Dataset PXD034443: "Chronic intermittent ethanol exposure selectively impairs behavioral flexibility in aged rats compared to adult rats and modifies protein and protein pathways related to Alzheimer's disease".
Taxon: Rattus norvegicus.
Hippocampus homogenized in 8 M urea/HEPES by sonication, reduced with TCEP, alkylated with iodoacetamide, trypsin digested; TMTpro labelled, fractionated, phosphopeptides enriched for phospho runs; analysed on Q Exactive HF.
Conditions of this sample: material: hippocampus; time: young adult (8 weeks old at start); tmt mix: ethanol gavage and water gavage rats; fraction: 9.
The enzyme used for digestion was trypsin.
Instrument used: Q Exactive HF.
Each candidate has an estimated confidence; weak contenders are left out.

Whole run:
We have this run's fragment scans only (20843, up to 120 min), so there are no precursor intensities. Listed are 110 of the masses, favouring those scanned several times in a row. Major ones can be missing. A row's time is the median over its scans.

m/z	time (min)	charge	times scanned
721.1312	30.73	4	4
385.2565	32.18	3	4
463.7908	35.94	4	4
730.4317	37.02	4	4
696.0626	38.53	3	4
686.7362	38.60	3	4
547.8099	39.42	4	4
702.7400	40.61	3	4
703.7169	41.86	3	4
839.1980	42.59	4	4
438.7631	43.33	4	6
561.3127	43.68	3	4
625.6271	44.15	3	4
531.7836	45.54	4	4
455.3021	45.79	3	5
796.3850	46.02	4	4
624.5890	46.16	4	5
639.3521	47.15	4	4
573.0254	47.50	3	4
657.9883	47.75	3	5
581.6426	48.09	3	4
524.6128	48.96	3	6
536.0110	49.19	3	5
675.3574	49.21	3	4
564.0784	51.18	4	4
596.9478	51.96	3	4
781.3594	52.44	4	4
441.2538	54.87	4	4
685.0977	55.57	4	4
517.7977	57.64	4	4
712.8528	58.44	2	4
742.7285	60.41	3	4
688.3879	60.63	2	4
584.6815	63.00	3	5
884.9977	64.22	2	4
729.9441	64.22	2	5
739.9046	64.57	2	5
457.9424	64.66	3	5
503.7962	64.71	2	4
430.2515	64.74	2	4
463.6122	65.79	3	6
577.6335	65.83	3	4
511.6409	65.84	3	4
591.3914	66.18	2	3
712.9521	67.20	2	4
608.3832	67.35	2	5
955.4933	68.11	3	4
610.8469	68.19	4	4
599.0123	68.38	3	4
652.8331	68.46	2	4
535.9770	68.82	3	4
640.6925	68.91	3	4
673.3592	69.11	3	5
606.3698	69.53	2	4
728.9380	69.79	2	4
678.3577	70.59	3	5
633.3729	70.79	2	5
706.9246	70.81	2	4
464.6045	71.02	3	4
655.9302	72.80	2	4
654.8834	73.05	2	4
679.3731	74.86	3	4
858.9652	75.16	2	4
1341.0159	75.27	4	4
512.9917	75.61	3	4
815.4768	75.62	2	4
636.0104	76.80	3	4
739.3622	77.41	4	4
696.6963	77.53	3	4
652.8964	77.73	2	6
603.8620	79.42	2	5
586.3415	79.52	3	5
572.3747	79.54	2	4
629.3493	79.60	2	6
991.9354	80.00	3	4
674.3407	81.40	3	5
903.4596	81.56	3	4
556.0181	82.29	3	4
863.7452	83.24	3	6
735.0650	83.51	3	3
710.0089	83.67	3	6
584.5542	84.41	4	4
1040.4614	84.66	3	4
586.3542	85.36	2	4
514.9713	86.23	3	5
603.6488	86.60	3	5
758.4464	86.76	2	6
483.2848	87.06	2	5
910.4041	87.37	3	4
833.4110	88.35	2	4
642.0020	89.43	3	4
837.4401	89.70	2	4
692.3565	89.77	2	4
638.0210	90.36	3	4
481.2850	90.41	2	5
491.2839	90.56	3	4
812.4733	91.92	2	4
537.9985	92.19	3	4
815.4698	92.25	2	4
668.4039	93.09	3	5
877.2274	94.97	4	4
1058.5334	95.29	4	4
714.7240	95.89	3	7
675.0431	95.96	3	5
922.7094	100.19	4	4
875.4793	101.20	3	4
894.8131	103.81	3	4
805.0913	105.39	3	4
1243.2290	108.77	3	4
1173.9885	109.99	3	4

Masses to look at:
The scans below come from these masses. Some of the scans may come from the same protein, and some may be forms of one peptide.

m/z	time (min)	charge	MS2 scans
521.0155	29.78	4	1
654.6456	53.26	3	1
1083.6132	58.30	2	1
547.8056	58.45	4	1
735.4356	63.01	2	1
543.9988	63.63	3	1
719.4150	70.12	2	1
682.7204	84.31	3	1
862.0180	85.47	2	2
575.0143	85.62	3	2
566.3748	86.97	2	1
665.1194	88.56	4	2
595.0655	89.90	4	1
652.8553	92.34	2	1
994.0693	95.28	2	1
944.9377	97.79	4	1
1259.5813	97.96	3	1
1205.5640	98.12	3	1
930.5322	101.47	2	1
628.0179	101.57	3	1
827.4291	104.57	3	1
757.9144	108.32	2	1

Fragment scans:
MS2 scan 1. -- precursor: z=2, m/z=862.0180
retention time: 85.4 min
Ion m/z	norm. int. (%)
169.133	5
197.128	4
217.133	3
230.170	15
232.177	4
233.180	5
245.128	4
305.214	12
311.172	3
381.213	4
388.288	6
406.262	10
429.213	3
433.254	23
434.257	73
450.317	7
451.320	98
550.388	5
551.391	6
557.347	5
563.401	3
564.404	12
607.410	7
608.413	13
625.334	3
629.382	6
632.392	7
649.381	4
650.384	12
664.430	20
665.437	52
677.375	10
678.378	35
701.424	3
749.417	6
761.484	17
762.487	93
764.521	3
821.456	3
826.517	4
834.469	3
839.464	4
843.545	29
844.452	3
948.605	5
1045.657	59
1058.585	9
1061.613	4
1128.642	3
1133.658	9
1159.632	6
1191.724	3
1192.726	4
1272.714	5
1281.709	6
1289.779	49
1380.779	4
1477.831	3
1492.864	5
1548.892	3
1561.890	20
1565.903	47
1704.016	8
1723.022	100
Best match: (+304.21)-EPFPSPVTIK(+304.21) [99%]
Peak annotations: 305.21: whole tag, 381.21: PSPV internal, 406.26: a1, 429.21: PFPS internal, 434.26: b1, 451.32: y1, 564.40: y2, 625.33: PFPSPV internal, 650.38: a3, 678.38: b3, 764.52: y4, 844.45: b5-H2O, 948.61: y6, 1045.66: y7, 1058.59: b7, 1159.63: b8, 1192.73: y8, 1272.71: b9, 1289.78: y9, 1723.02: p

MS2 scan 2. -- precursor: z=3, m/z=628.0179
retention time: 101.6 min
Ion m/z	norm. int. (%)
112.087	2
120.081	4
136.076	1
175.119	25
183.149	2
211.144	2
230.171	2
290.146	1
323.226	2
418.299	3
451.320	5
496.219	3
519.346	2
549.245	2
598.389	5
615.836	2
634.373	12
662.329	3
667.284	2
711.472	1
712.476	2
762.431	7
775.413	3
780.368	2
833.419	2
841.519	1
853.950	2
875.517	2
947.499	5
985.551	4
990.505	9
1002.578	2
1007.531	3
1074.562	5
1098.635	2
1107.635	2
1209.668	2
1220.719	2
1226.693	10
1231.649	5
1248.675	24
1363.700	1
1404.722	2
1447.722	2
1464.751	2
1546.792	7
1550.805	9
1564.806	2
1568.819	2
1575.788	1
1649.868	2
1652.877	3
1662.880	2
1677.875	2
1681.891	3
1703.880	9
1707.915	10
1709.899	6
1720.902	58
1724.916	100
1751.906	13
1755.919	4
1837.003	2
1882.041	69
Best match: unassigned

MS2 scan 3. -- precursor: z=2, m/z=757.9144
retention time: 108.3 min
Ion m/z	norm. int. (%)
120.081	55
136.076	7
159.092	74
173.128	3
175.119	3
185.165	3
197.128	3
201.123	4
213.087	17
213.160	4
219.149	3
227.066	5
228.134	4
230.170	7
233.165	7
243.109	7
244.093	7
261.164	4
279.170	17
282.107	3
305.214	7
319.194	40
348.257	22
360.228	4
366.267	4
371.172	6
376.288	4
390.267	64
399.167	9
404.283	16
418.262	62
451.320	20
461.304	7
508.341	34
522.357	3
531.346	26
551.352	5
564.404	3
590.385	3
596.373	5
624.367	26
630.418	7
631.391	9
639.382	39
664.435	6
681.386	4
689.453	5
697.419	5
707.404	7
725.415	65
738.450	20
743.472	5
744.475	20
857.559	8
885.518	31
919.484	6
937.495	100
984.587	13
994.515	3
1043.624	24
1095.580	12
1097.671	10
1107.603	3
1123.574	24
Best match: (+304.21)-VGYTPDWIFL [99%]
Peak annotations: 120.08: imm. F, 136.08: imm. Y, 159.09: imm. W, 213.09: PD internal, 279.17: y2, 305.21: whole tag, 376.29: a1, 399.17: PDW internal, 404.28: b1, 461.30: b2, 596.37: a3, 624.37: b3, 697.42: a4, 707.40: b4-H2O, 725.42: b4, 919.48: b6-H2O, 937.50: b6, 1095.58: a7, 1123.57: b7

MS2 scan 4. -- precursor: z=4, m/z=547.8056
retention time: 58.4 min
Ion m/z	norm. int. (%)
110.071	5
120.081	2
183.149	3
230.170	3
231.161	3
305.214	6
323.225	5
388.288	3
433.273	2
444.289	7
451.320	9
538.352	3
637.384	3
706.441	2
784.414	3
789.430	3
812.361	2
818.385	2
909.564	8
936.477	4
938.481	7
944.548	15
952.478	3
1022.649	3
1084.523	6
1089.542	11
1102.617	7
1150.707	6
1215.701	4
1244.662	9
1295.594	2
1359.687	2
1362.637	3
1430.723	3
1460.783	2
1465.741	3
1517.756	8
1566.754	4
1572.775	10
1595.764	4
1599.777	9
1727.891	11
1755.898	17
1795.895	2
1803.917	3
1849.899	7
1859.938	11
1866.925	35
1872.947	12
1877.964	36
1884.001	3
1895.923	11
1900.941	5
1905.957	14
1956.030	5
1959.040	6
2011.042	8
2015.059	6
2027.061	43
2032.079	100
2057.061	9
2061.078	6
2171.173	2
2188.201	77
Best match: no peptide assigned

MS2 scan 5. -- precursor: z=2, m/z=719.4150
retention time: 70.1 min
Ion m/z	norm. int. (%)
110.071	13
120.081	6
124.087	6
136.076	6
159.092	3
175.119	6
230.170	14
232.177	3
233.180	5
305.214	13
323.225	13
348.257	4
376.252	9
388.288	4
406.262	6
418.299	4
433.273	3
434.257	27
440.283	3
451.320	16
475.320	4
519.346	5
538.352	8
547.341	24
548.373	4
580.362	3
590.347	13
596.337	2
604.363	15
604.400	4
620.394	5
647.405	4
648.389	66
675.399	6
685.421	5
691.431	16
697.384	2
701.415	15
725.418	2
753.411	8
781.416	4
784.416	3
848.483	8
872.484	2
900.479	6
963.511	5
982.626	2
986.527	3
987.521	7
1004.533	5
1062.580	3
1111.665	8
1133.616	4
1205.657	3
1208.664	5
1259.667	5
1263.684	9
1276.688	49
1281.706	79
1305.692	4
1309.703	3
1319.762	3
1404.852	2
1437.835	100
Best match: (+304.21)-AVN(+0.98)YFSK(+304.21) [99%]
Peak annotations: 120.08: imm. F, 136.08: imm. Y, 305.21: whole tag, 348.26: a1, 376.25: b1, 451.32: y1, 475.32: b2, 538.35: y2, 590.35: b3, 685.42: y3, 725.42: a4, 753.41: b4, 848.48: y4, 872.48: a5, 900.48: b5, 963.51: y5, 1062.58: y6

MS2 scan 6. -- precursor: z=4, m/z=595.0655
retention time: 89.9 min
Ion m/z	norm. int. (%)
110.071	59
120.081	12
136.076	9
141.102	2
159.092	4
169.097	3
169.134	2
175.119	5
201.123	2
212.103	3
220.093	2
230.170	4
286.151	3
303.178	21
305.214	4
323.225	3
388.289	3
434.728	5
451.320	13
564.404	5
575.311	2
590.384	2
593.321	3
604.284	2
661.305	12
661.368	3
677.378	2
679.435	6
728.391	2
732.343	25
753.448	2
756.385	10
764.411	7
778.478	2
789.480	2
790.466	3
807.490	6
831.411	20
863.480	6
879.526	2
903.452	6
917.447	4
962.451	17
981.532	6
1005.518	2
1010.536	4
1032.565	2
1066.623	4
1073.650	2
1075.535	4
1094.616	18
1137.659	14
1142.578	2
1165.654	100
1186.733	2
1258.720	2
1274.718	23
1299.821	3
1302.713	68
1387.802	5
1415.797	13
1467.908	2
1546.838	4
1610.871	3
Best match: (+304.21)-YREDLLAHLMVAGWDQR [99%]
Peak annotations: 110.07: imm. H, 136.08: imm. Y, 159.09: imm. W, 175.12: y1, 286.15: y2-NH3, 303.18: y2, 305.21: whole tag, 434.73: b4 2+, 604.28: y4, 661.31: y5, 732.34: y6, 831.41: y7, 962.45: y8, 981.53: b5, 1066.62: a6, 1075.54: y9, 1094.62: b6, 1137.66: a7, 1165.65: b7, 1274.72: a8, 1302.71: b8, 1387.80: a9, 1415.80: b9, 1546.84: b10

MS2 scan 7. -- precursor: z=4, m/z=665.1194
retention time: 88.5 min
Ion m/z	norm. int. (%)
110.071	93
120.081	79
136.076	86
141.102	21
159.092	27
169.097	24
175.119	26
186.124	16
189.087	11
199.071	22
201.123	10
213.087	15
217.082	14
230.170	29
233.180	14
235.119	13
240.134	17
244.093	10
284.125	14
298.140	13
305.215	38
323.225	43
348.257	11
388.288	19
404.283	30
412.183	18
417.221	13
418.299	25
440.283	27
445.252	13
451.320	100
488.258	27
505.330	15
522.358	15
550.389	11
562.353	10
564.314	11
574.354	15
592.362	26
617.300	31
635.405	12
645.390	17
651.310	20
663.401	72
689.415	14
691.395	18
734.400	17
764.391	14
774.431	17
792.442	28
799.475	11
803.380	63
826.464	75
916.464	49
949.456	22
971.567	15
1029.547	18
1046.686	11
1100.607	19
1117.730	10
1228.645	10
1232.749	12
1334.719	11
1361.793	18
Best match: (+304.21)-ISGETIFVTAPHEATAGIIGVNR [99%]
Peak annotations: 110.07: imm. H, 120.08: imm. F, 175.12: y1, 305.22: whole tag, 418.30: b1, 445.25: y4, 505.33: b2, 562.35: b3, 663.40: a4, 691.40: b4, 774.43: b5-H2O, 792.44: b5, 799.48: y8, 971.57: y10, 1100.61: y11, 1334.72: y13

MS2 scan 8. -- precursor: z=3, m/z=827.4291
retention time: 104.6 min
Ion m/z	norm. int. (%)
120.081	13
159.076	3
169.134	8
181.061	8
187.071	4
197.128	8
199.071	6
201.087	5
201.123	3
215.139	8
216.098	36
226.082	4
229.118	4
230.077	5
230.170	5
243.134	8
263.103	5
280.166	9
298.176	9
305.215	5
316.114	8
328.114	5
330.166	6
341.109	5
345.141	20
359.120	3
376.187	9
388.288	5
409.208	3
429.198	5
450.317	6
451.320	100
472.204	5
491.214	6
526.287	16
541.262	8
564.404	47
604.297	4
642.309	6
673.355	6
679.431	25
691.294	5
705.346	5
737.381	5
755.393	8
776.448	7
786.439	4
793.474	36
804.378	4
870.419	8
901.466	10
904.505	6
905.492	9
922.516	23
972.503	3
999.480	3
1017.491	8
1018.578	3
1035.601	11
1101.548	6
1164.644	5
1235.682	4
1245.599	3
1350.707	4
Best match: SQEPVTLDFLDAELENDIK(+304.21) [99%]
Peak annotations: 120.08: imm. F, 159.08: DA-CO internal, 169.13: PV-CO internal, 187.07: DA internal, 197.13: PV internal, 199.07: b2-NH3, 201.09: AE internal, 201.12: VT internal, 215.14: TL internal, 216.10: b2, 229.12: LD internal, 230.08: ND internal, 243.13: EL internal, 263.10: DF internal, 280.17: PVT-H2O internal, 298.18: PVT internal, 305.22: whole tag, 316.11: DAE internal, 328.11: b3-NH3, 330.17: TLD internal, 341.11: END-H2O internal, 345.14: b3, 359.12: END internal, 376.19: LDF internal, 429.20: LDAE internal, 451.32: y1, 472.20: LEND internal, 491.21: DFLD internal, 526.29: PVTLD internal, 541.26: b5, 564.40: y2, 642.31: b6, 673.36: PVTLDF internal, 679.43: y3, 737.38: b7-H2O, 755.39: b7, 776.45: y4-NH3, 793.47: y4, 870.42: b8, 904.51: y5-H2O, 905.49: y5-NH3, 922.52: y5, 999.48: b9-H2O, 1017.49: b9, 1018.58: y6-NH3, 1035.60: y6, 1164.64: y7, 1235.68: y8, 1245.60: b11, 1350.71: y9

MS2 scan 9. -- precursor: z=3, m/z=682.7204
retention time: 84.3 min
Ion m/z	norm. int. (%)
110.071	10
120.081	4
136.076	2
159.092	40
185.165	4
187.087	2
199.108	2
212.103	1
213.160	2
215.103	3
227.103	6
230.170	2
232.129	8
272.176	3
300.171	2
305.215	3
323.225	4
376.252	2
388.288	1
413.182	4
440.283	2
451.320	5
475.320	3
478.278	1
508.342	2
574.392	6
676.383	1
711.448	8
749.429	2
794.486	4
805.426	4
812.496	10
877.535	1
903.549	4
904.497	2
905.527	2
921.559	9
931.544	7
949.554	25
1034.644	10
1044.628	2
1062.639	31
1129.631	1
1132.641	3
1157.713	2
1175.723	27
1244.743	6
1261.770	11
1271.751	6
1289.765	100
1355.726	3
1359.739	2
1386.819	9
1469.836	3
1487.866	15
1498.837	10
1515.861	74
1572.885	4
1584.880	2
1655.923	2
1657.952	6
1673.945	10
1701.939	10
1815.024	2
Best match: (+304.21)-AVVHTHLLNPEWLVN [99%]
Peak annotations: 110.07: imm. H, 159.09: imm. W, 185.17: LV-CO internal, 199.11: PE-CO internal, 212.10: NP internal, 213.16: LV internal, 215.10: y2-NH3, 227.10: PE internal, 232.13: y2, 272.18: WL-CO internal, 300.17: WL internal, 305.22: whole tag, 376.25: b1, 413.18: PEW internal, 475.32: b2, 478.28: HLLN internal, 574.39: b3, 711.45: b4, 749.43: b11-H2O 2+, 794.49: b5-H2O, 812.50: b5, 921.56: a6, 931.54: b6-H2O, 949.55: b6, 1034.64: a7, 1044.63: b7-H2O, 1062.64: b7, 1157.71: b8-H2O, 1175.72: b8, 1261.77: a9, 1271.75: b9-H2O, 1289.77: b9, 1386.82: b10, 1487.87: a11, 1498.84: b11-NH3, 1515.86: b11, 1673.95: a12, 1701.94: b12, 1815.02: b13

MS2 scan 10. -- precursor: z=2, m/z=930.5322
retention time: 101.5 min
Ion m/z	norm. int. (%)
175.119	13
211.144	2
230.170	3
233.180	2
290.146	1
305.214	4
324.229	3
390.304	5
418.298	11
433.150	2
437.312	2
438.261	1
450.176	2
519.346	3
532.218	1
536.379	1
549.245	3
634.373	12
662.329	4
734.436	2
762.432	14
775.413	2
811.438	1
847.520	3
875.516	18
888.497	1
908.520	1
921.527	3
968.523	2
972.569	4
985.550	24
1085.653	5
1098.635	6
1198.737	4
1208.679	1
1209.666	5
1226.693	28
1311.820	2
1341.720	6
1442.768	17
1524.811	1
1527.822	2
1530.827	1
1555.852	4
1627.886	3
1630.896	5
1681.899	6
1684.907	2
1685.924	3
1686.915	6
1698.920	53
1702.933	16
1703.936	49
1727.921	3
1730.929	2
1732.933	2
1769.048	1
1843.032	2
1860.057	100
Best match: (+304.21)-LTDQLPLIIVC(+57.02)DR [99%]
Peak annotations: 175.12: y1, 211.14: LP internal, 290.15: y2, 305.21: whole tag, 324.23: LPL internal, 390.30: a1, 418.30: b1, 433.15: y3-NH3, 437.31: LPLI internal, 450.18: y3, 519.35: b2, 532.22: y4-NH3, 536.38: PLIIV internal, 549.25: y4, 634.37: b3, 662.33: y5, 734.44: a4, 762.43: b4, 775.41: y6, 847.52: a5, 875.52: b5, 888.50: y7, 921.53: p-H2O 2+, 968.52: y8-NH3, 972.57: b6, 985.55: y8, 1085.65: b7, 1098.64: y9, 1198.74: b8, 1208.68: y10-H2O, 1209.67: y10-NH3, 1226.69: y10, 1311.82: b9, 1341.72: y11, 1442.77: y12, 1860.06: p

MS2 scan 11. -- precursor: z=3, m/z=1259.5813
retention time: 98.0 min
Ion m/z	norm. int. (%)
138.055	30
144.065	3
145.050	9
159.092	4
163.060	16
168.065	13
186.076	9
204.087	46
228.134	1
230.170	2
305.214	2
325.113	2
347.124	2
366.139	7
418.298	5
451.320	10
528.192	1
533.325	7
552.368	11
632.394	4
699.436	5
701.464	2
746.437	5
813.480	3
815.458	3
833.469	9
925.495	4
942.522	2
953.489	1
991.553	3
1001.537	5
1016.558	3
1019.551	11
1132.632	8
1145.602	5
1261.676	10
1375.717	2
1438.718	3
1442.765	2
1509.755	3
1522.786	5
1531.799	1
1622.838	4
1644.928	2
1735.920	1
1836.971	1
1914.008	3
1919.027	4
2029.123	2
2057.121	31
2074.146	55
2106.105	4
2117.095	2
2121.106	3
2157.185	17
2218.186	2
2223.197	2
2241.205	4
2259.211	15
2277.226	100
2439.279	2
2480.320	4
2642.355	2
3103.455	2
Best match: (+304.21)-IDVNSWIEN(+1702.58)FTK(+304.21) [90%]
Peak annotations: 138.06: ox HexNAc fragment, 144.07: ox HexNAc fragment, 159.09: imm. W, 168.07: ox HexNAc-2H2O, 186.08: ox HexNAc-H2O, 204.09: ox HexNAc, 305.21: whole tag, 366.14: ox HexHexNAc, 418.30: b1, 451.32: y1, 528.19: ox Hex2HexNAc, 533.33: b2, 552.37: y2, 632.39: b3, 699.44: y3, 746.44: b4, 813.48: y4, 815.46: b5-H2O, 833.47: b5, 925.50: y5-NH3, 942.52: y5, 991.55: a6, 1001.54: b6-H2O, 1019.55: b6, 1132.63: b7, 1261.68: b8, 1375.72: b9, 1442.77: y9, 1522.79: b10, 2074.15: Y0, 2277.23: Y1, 2480.32: Y2, 2642.36: Y3

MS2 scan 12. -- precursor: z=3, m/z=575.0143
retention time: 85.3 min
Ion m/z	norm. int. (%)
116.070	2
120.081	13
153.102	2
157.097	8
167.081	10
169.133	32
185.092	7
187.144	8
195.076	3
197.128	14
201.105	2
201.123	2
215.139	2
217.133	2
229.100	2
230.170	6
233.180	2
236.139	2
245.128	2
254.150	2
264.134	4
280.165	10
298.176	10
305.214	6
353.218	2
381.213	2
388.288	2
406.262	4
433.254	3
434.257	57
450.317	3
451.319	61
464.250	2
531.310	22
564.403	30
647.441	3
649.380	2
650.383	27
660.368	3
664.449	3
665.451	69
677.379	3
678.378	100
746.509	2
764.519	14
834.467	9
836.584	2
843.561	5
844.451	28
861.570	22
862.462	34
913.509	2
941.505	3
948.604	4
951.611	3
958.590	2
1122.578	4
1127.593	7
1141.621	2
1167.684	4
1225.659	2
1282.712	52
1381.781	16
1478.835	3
Same neutral mass as scan 1, in a different charge state and at about the same time. The peaks in common include scan 1's b1, b3, y1, y2, y4 and y6.
Best match: (+304.21)-EPFPSPVTIK(+304.21) [99%]
Peak annotations: 120.08: imm. F, 157.10: PS-CO internal, 167.08: PS-H2O internal, 169.13: PV-CO internal, 185.09: PS internal, 187.14: TI-CO internal, 197.13: PV internal, 201.12: VT internal, 215.14: TI internal, 217.13: PF-CO internal, 245.13: PF internal, 280.17: PVT-H2O internal, 298.18: PVT internal, 305.21: whole tag, 381.21: PSPV internal, 406.26: a1, 434.26: b1, 451.32: y1, 531.31: b2, 564.40: y2, 647.44: y3-H2O, 650.38: a3, 660.37: b3-H2O, 665.45: y3, 678.38: b3, 746.51: y4-H2O, 764.52: y4, 834.47: a5, 843.56: y5-H2O, 844.45: b5-H2O, 861.57: y5, 862.46: b5, 941.51: b6-H2O, 948.60: y6, 1141.62: b8-H2O

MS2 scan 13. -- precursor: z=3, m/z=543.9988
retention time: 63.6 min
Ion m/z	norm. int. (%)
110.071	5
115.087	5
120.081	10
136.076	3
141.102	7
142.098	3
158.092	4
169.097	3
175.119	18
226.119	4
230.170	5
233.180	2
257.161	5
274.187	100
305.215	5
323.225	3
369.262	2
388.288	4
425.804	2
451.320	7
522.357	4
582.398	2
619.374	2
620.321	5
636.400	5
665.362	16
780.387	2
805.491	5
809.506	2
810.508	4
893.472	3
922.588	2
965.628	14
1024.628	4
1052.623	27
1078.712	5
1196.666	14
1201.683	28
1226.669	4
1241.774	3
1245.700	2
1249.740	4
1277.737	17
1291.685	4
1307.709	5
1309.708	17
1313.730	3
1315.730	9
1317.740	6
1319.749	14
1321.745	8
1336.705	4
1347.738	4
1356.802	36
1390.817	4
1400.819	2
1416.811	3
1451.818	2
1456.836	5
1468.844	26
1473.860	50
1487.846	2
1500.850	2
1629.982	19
Best match: (+304.21)-K(+304.21)IDLYDVR [99%]
Peak annotations: 136.08: imm. Y, 158.09: y1-NH3, 175.12: y1, 257.16: y2-NH3, 274.19: y2, 305.22: whole tag, 369.26: b1 2+, 425.80: b2 2+, 665.36: y5, 780.39: y6, 893.47: y7, 965.63: b3, 1078.71: b4, 1241.77: b5, 1356.80: b6, 1629.98: p

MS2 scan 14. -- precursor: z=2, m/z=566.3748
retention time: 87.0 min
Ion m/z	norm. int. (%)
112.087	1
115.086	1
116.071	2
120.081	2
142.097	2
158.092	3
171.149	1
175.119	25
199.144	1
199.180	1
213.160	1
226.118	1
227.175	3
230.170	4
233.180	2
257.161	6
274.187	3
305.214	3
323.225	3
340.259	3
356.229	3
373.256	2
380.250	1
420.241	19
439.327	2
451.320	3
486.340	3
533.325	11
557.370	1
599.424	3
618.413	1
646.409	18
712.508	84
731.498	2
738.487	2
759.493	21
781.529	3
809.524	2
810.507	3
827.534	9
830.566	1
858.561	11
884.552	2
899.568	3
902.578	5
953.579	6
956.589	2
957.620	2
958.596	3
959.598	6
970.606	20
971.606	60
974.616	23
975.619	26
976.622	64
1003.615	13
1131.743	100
Best match: (+304.21)-N(+0.98)LILVVR [99%]
Peak annotations: 112.09: imm. R-NH3, 158.09: y1-NH3, 175.12: y1, 257.16: y2-NH3, 274.19: y2, 305.21: whole tag, 340.26: LIL internal, 356.23: y3-NH3, 373.26: y3, 420.24: b1, 439.33: LILV internal, 486.34: y4, 533.33: b2, 557.37: p-H2O 2+, 599.42: y5, 618.41: a3, 646.41: b3, 712.51: y6, 731.50: a4, 759.49: b4, 830.57: a5, 858.56: b5, 1131.74: p

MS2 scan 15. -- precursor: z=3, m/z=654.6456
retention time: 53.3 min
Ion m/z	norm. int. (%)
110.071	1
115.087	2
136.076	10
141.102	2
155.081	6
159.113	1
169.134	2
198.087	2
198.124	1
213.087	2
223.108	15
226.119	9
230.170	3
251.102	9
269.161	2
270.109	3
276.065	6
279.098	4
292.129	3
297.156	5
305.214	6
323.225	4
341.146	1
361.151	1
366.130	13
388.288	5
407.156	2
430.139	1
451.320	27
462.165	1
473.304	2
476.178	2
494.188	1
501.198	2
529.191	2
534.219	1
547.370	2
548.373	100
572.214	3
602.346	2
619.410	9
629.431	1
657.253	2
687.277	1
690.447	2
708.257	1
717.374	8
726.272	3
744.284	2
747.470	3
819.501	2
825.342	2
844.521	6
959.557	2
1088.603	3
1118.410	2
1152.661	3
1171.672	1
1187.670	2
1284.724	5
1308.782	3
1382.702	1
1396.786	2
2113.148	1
Best match: SYDYQSVC(+57.02)DPGAAPK(+304.21) [99%]
Peak annotations: 136.08: imm. Y, 155.08: PG internal, 213.09: DP internal, 223.11: a2, 226.12: PGA internal, 251.10: b2, 270.11: DPG internal, 276.07: C(+57.02)D internal, 279.10: YD internal, 292.13: YQ internal, 297.16: PGAA internal, 305.21: whole tag, 341.15: DPGA internal, 366.13: b3, 407.16: DYQ internal, 430.14: C(+57.02)DPG internal, 451.32: y1, 462.17: SVC(+57.02)D internal, 494.19: DYQS internal, 501.20: a4, 529.19: b4, 548.37: y2, 619.41: y3, 657.25: b5, 690.45: y4, 717.37: y11 2+, 726.27: b6-H2O, 744.28: b6, 747.47: y5, 825.34: b7-H2O, 844.52: y6, 959.56: y7, 1118.41: b9

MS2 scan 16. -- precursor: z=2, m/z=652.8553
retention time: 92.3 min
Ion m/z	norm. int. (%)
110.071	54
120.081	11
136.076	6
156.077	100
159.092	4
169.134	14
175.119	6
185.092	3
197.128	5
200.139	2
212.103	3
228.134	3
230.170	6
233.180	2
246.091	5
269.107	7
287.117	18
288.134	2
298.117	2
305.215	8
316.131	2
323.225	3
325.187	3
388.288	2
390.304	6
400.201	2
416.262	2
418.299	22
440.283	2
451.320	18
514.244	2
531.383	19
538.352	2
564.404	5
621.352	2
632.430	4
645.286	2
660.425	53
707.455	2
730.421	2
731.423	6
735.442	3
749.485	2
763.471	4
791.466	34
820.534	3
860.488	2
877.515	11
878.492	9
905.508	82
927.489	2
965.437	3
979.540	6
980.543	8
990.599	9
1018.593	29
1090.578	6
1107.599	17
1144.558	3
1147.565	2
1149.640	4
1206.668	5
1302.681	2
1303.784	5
Best match: (+304.21)-LLEMNLMH [99%]
Peak annotations: 110.07: imm. H, 156.08: y1, 200.14: NL-CO internal, 228.13: NL internal, 246.09: MN internal, 269.11: y2-H2O, 287.12: y2, 305.22: whole tag, 390.30: a1, 400.20: y3, 418.30: b1, 514.24: y4, 531.38: b2, 632.43: a3, 645.29: y5, 660.43: b3, 763.47: a4, 791.47: b4, 877.52: a5, 905.51: b5, 990.60: a6, 1018.59: b6, 1149.64: b7

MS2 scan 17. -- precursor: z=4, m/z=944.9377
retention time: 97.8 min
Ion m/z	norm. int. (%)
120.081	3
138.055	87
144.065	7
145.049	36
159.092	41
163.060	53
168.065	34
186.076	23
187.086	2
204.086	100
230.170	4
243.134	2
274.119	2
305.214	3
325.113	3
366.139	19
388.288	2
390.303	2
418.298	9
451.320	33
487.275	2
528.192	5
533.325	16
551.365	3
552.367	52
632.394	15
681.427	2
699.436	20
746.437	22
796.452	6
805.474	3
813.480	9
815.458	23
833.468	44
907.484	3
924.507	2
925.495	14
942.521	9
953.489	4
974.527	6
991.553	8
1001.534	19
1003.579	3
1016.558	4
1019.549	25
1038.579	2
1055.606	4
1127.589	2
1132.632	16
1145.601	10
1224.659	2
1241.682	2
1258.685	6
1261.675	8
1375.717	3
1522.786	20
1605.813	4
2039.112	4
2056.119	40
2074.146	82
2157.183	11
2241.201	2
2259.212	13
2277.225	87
Best match: (+304.21)-IDVNSWIEN(+1702.58)FTK(+304.21) [90%]
Peak annotations: 120.08: imm. F, 138.06: ox HexNAc fragment, 144.07: ox HexNAc fragment, 159.09: imm. W, 168.07: ox HexNAc-2H2O, 186.08: ox HexNAc-H2O, 204.09: ox HexNAc, 243.13: IE internal, 274.12: SW internal, 305.21: whole tag, 366.14: ox HexHexNAc, 390.30: a1, 418.30: b1, 451.32: y1, 528.19: ox Hex2HexNAc, 533.33: b2, 552.37: y2, 632.39: b3, 681.43: y3-H2O, 699.44: y3, 746.44: b4, 796.45: y4-NH3, 805.47: a5, 813.48: y4, 815.46: b5-H2O, 833.47: b5, 924.51: y5-H2O, 925.50: y5-NH3, 942.52: y5, 991.55: a6, 1001.53: b6-H2O, 1019.55: b6, 1038.58: y6-NH3, 1055.61: y6, 1132.63: b7, 1224.66: y7-NH3, 1241.68: y7, 1261.68: b8, 1375.72: b9, 1522.79: b10, 1605.81: b11-H2O, 2074.15: Y0, 2277.23: Y1

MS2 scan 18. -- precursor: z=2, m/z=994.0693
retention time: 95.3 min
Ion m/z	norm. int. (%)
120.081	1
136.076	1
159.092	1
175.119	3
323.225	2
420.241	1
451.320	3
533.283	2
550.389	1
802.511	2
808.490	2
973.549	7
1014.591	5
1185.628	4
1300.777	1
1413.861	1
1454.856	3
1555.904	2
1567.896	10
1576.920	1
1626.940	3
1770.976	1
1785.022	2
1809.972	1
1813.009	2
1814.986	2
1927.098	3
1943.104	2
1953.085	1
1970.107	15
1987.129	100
Best match: (+304.21)-DLLRPDVVLETAWR [99%]
Peak annotations: 159.09: imm. W, 175.12: y1, 420.24: b1, 533.28: y4, 802.51: b4, 973.55: y8, 1014.59: b6, 1185.63: y10, 1454.86: b10, 1555.90: b11, 1567.90: y13, 1626.94: b12, 1785.02: a13, 1813.01: b13, 1987.13: p

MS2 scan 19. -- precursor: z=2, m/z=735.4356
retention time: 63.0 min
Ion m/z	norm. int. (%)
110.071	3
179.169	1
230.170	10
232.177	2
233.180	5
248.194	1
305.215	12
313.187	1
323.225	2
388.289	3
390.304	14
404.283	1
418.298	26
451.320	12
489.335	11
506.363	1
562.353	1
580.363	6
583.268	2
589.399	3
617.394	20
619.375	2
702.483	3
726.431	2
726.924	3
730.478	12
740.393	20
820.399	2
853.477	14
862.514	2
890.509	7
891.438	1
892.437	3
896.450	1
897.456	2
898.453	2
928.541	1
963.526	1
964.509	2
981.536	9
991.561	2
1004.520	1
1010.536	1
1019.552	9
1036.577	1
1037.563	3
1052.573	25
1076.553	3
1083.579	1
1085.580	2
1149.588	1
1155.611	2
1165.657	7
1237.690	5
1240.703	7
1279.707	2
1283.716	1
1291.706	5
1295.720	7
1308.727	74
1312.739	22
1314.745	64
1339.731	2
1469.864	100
Best match: (+304.21)-IAQLC(+57.02)EK(+304.21) [99%]
Peak annotations: 305.22: whole tag, 313.19: AQL internal, 390.30: a1, 418.30: b1, 451.32: y1, 489.34: b2, 562.35: y2-H2O, 580.36: y2, 589.40: a3, 617.39: b3, 702.48: a4, 726.43: p-H2O 2+, 726.92: p-NH3 2+, 730.48: b4, 740.39: y3, 853.48: y4, 862.51: a5, 890.51: b5, 963.53: y5-H2O, 964.51: y5-NH3, 981.54: y5, 991.56: a6, 1019.55: b6, 1052.57: y6, 1469.86: p

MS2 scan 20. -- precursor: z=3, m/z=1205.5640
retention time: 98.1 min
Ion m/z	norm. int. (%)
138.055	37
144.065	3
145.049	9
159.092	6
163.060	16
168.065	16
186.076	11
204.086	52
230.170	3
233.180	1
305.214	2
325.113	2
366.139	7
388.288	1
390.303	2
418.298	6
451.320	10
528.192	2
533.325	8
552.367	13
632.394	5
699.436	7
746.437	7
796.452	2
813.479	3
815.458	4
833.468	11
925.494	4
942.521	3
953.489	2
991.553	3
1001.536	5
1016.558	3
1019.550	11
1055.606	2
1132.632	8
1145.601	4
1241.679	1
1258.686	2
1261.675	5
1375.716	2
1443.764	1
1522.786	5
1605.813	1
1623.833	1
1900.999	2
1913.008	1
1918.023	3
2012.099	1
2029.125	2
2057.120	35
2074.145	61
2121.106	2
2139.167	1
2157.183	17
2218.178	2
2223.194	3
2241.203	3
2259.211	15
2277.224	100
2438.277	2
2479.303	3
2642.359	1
Best match: (+304.21)-IDVNSWIEN(+1540.53)FTK(+304.21) [90%]
Peak annotations: 138.06: ox HexNAc fragment, 144.07: ox HexNAc fragment, 159.09: imm. W, 168.07: ox HexNAc-2H2O, 186.08: ox HexNAc-H2O, 204.09: ox HexNAc, 305.21: whole tag, 366.14: ox HexHexNAc, 390.30: a1, 418.30: b1, 451.32: y1, 528.19: ox Hex2HexNAc, 533.33: b2, 552.37: y2, 632.39: b3, 699.44: y3, 746.44: b4, 796.45: y4-NH3, 813.48: y4, 815.46: b5-H2O, 833.47: b5, 925.49: y5-NH3, 942.52: y5, 991.55: a6, 1001.54: b6-H2O, 1019.55: b6, 1055.61: y6, 1132.63: b7, 1241.68: y7, 1261.68: b8, 1375.72: b9, 1522.79: b10, 1605.81: b11-H2O, 1623.83: b11, 2074.15: Y0, 2277.22: Y1, 2642.36: Y3

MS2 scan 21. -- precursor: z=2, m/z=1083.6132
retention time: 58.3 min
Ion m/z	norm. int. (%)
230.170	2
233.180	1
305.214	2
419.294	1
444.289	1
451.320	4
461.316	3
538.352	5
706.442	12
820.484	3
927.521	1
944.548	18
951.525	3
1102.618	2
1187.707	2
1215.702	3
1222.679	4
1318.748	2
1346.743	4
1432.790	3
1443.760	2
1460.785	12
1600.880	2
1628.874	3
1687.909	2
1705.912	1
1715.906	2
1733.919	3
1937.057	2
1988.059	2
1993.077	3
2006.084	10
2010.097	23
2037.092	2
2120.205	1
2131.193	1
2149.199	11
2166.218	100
Best match: (+304.21)-RPISADSAIMNPASK(+304.21) [99%]
Peak annotations: 305.21: whole tag, 451.32: y1, 461.32: b1, 538.35: y2, 706.44: y4, 820.48: y5, 927.52: b6-NH3, 944.55: b6, 951.53: y6, 1102.62: b8, 1187.71: a9, 1215.70: b9, 1222.68: y9, 1318.75: a10, 1346.74: b10, 1432.79: a11, 1443.76: b11-NH3, 1460.79: b11, 1600.88: a13, 1628.87: b13, 1687.91: y14-H2O, 1705.91: y14, 1715.91: b14, 2166.22: p

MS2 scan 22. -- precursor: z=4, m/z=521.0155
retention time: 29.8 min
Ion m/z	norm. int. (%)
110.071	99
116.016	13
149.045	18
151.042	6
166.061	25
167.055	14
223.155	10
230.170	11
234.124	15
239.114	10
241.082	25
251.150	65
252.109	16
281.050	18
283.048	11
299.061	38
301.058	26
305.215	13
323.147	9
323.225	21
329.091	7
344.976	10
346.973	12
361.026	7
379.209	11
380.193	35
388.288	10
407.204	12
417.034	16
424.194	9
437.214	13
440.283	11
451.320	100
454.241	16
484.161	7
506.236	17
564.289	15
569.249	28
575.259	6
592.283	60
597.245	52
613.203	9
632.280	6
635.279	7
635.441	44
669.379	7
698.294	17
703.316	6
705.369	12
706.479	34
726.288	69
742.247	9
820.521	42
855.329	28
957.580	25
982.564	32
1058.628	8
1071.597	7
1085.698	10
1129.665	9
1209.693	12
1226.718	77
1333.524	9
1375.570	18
Best match: IHEGC(+57.02)EEPATHNALAK(+304.21) [99%]
Peak annotations: 110.07: imm. H, 223.16: a2, 239.11: TH internal, 251.15: b2, 252.11: HN internal, 305.22: whole tag, 323.15: HNA internal, 380.19: b3, 407.20: PATH internal, 424.19: ATHN internal, 437.21: b4, 451.32: y1, 484.16: HEGC(+57.02) internal, 569.25: a5, 592.28: PATHNA internal, 597.25: b5, 635.44: y3, 669.38: y10-H2O 2+, 698.29: a6, 706.48: y4, 726.29: b6, 820.52: y5, 855.33: b7, 957.58: y6, 1058.63: y7, 1129.67: y8, 1209.69: y9-NH3, 1226.72: y9, 1375.57: b12

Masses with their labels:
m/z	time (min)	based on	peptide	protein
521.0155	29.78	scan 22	IHEGC(+57.02)EEPATHNALAK(+304.21)	Cltc
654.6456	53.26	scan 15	SYDYQSVC(+57.02)DPGAAPK(+304.21)	Cacna2d1
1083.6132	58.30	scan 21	(+304.21)-RPISADSAIMNPASK(+304.21)	Cltc
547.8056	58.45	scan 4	unassigned	-
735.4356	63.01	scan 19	(+304.21)-IAQLC(+57.02)EK(+304.21)	Cltc
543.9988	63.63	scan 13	(+304.21)-K(+304.21)IDLYDVR	Cacna2d1 (or a close relative)
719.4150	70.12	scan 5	(+304.21)-AVN(+0.98)YFSK(+304.21)	Cltc
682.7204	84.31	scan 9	(+304.21)-AVVHTHLLNPEWLVN	Cltc
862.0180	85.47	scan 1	(+304.21)-EPFPSPVTIK(+304.21)	Cacna2d1
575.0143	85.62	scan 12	(+304.21)-EPFPSPVTIK(+304.21)	Cacna2d1
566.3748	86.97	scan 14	(+304.21)-N(+0.98)LILVVR	Cltc
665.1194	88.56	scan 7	(+304.21)-ISGETIFVTAPHEATAGIIGVNR	Cltc
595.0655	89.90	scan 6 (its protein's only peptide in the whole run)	(+304.21)-YREDLLAHLMVAGWDQR	Psmb9 (rests on one peptide)
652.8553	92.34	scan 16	(+304.21)-LLEMNLMH	Cltc
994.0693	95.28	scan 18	(+304.21)-DLLRPDVVLETAWR	Cltc
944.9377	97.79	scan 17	(+304.21)-IDVNSWIEN(+1702.58)FTK(+304.21)	Cacna2d1
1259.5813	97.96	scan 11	(+304.21)-IDVNSWIEN(+1702.58)FTK(+304.21)	Cacna2d1
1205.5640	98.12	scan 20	(+304.21)-IDVNSWIEN(+1540.53)FTK(+304.21)	Cacna2d1
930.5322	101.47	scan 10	(+304.21)-LTDQLPLIIVC(+57.02)DR	Cltc
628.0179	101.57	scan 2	unassigned	-
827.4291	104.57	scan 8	SQEPVTLDFLDAELENDIK(+304.21)	Cacna2d1
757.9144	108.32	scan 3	(+304.21)-VGYTPDWIFL	Cltc

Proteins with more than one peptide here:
- Scans 1, 8, 11, 12, 13, 15, 17 and 20: 5 peptides of Voltage-dependent calcium channel subunit alpha-2/delta-1 (Cacna2d1, P54290). These scans cover residues 25-34, 231-238, 533-551, 804-815 and 885-899 of its 1091 residues. 1 of the peptides could also come from a close relative.
- Scans 3, 5, 7, 9, 10, 14, 16, 18, 19, 21 and 22: 11 peptides of Clathrin heavy chain 1 (Cltc, P11442). These scans cover residues 64-78, 298-320, 508-517, 584-591, 613-619, 639-653, 768-780, 831-837, 866-881, 1435-1441 and 1575-1588 of its 1675 residues.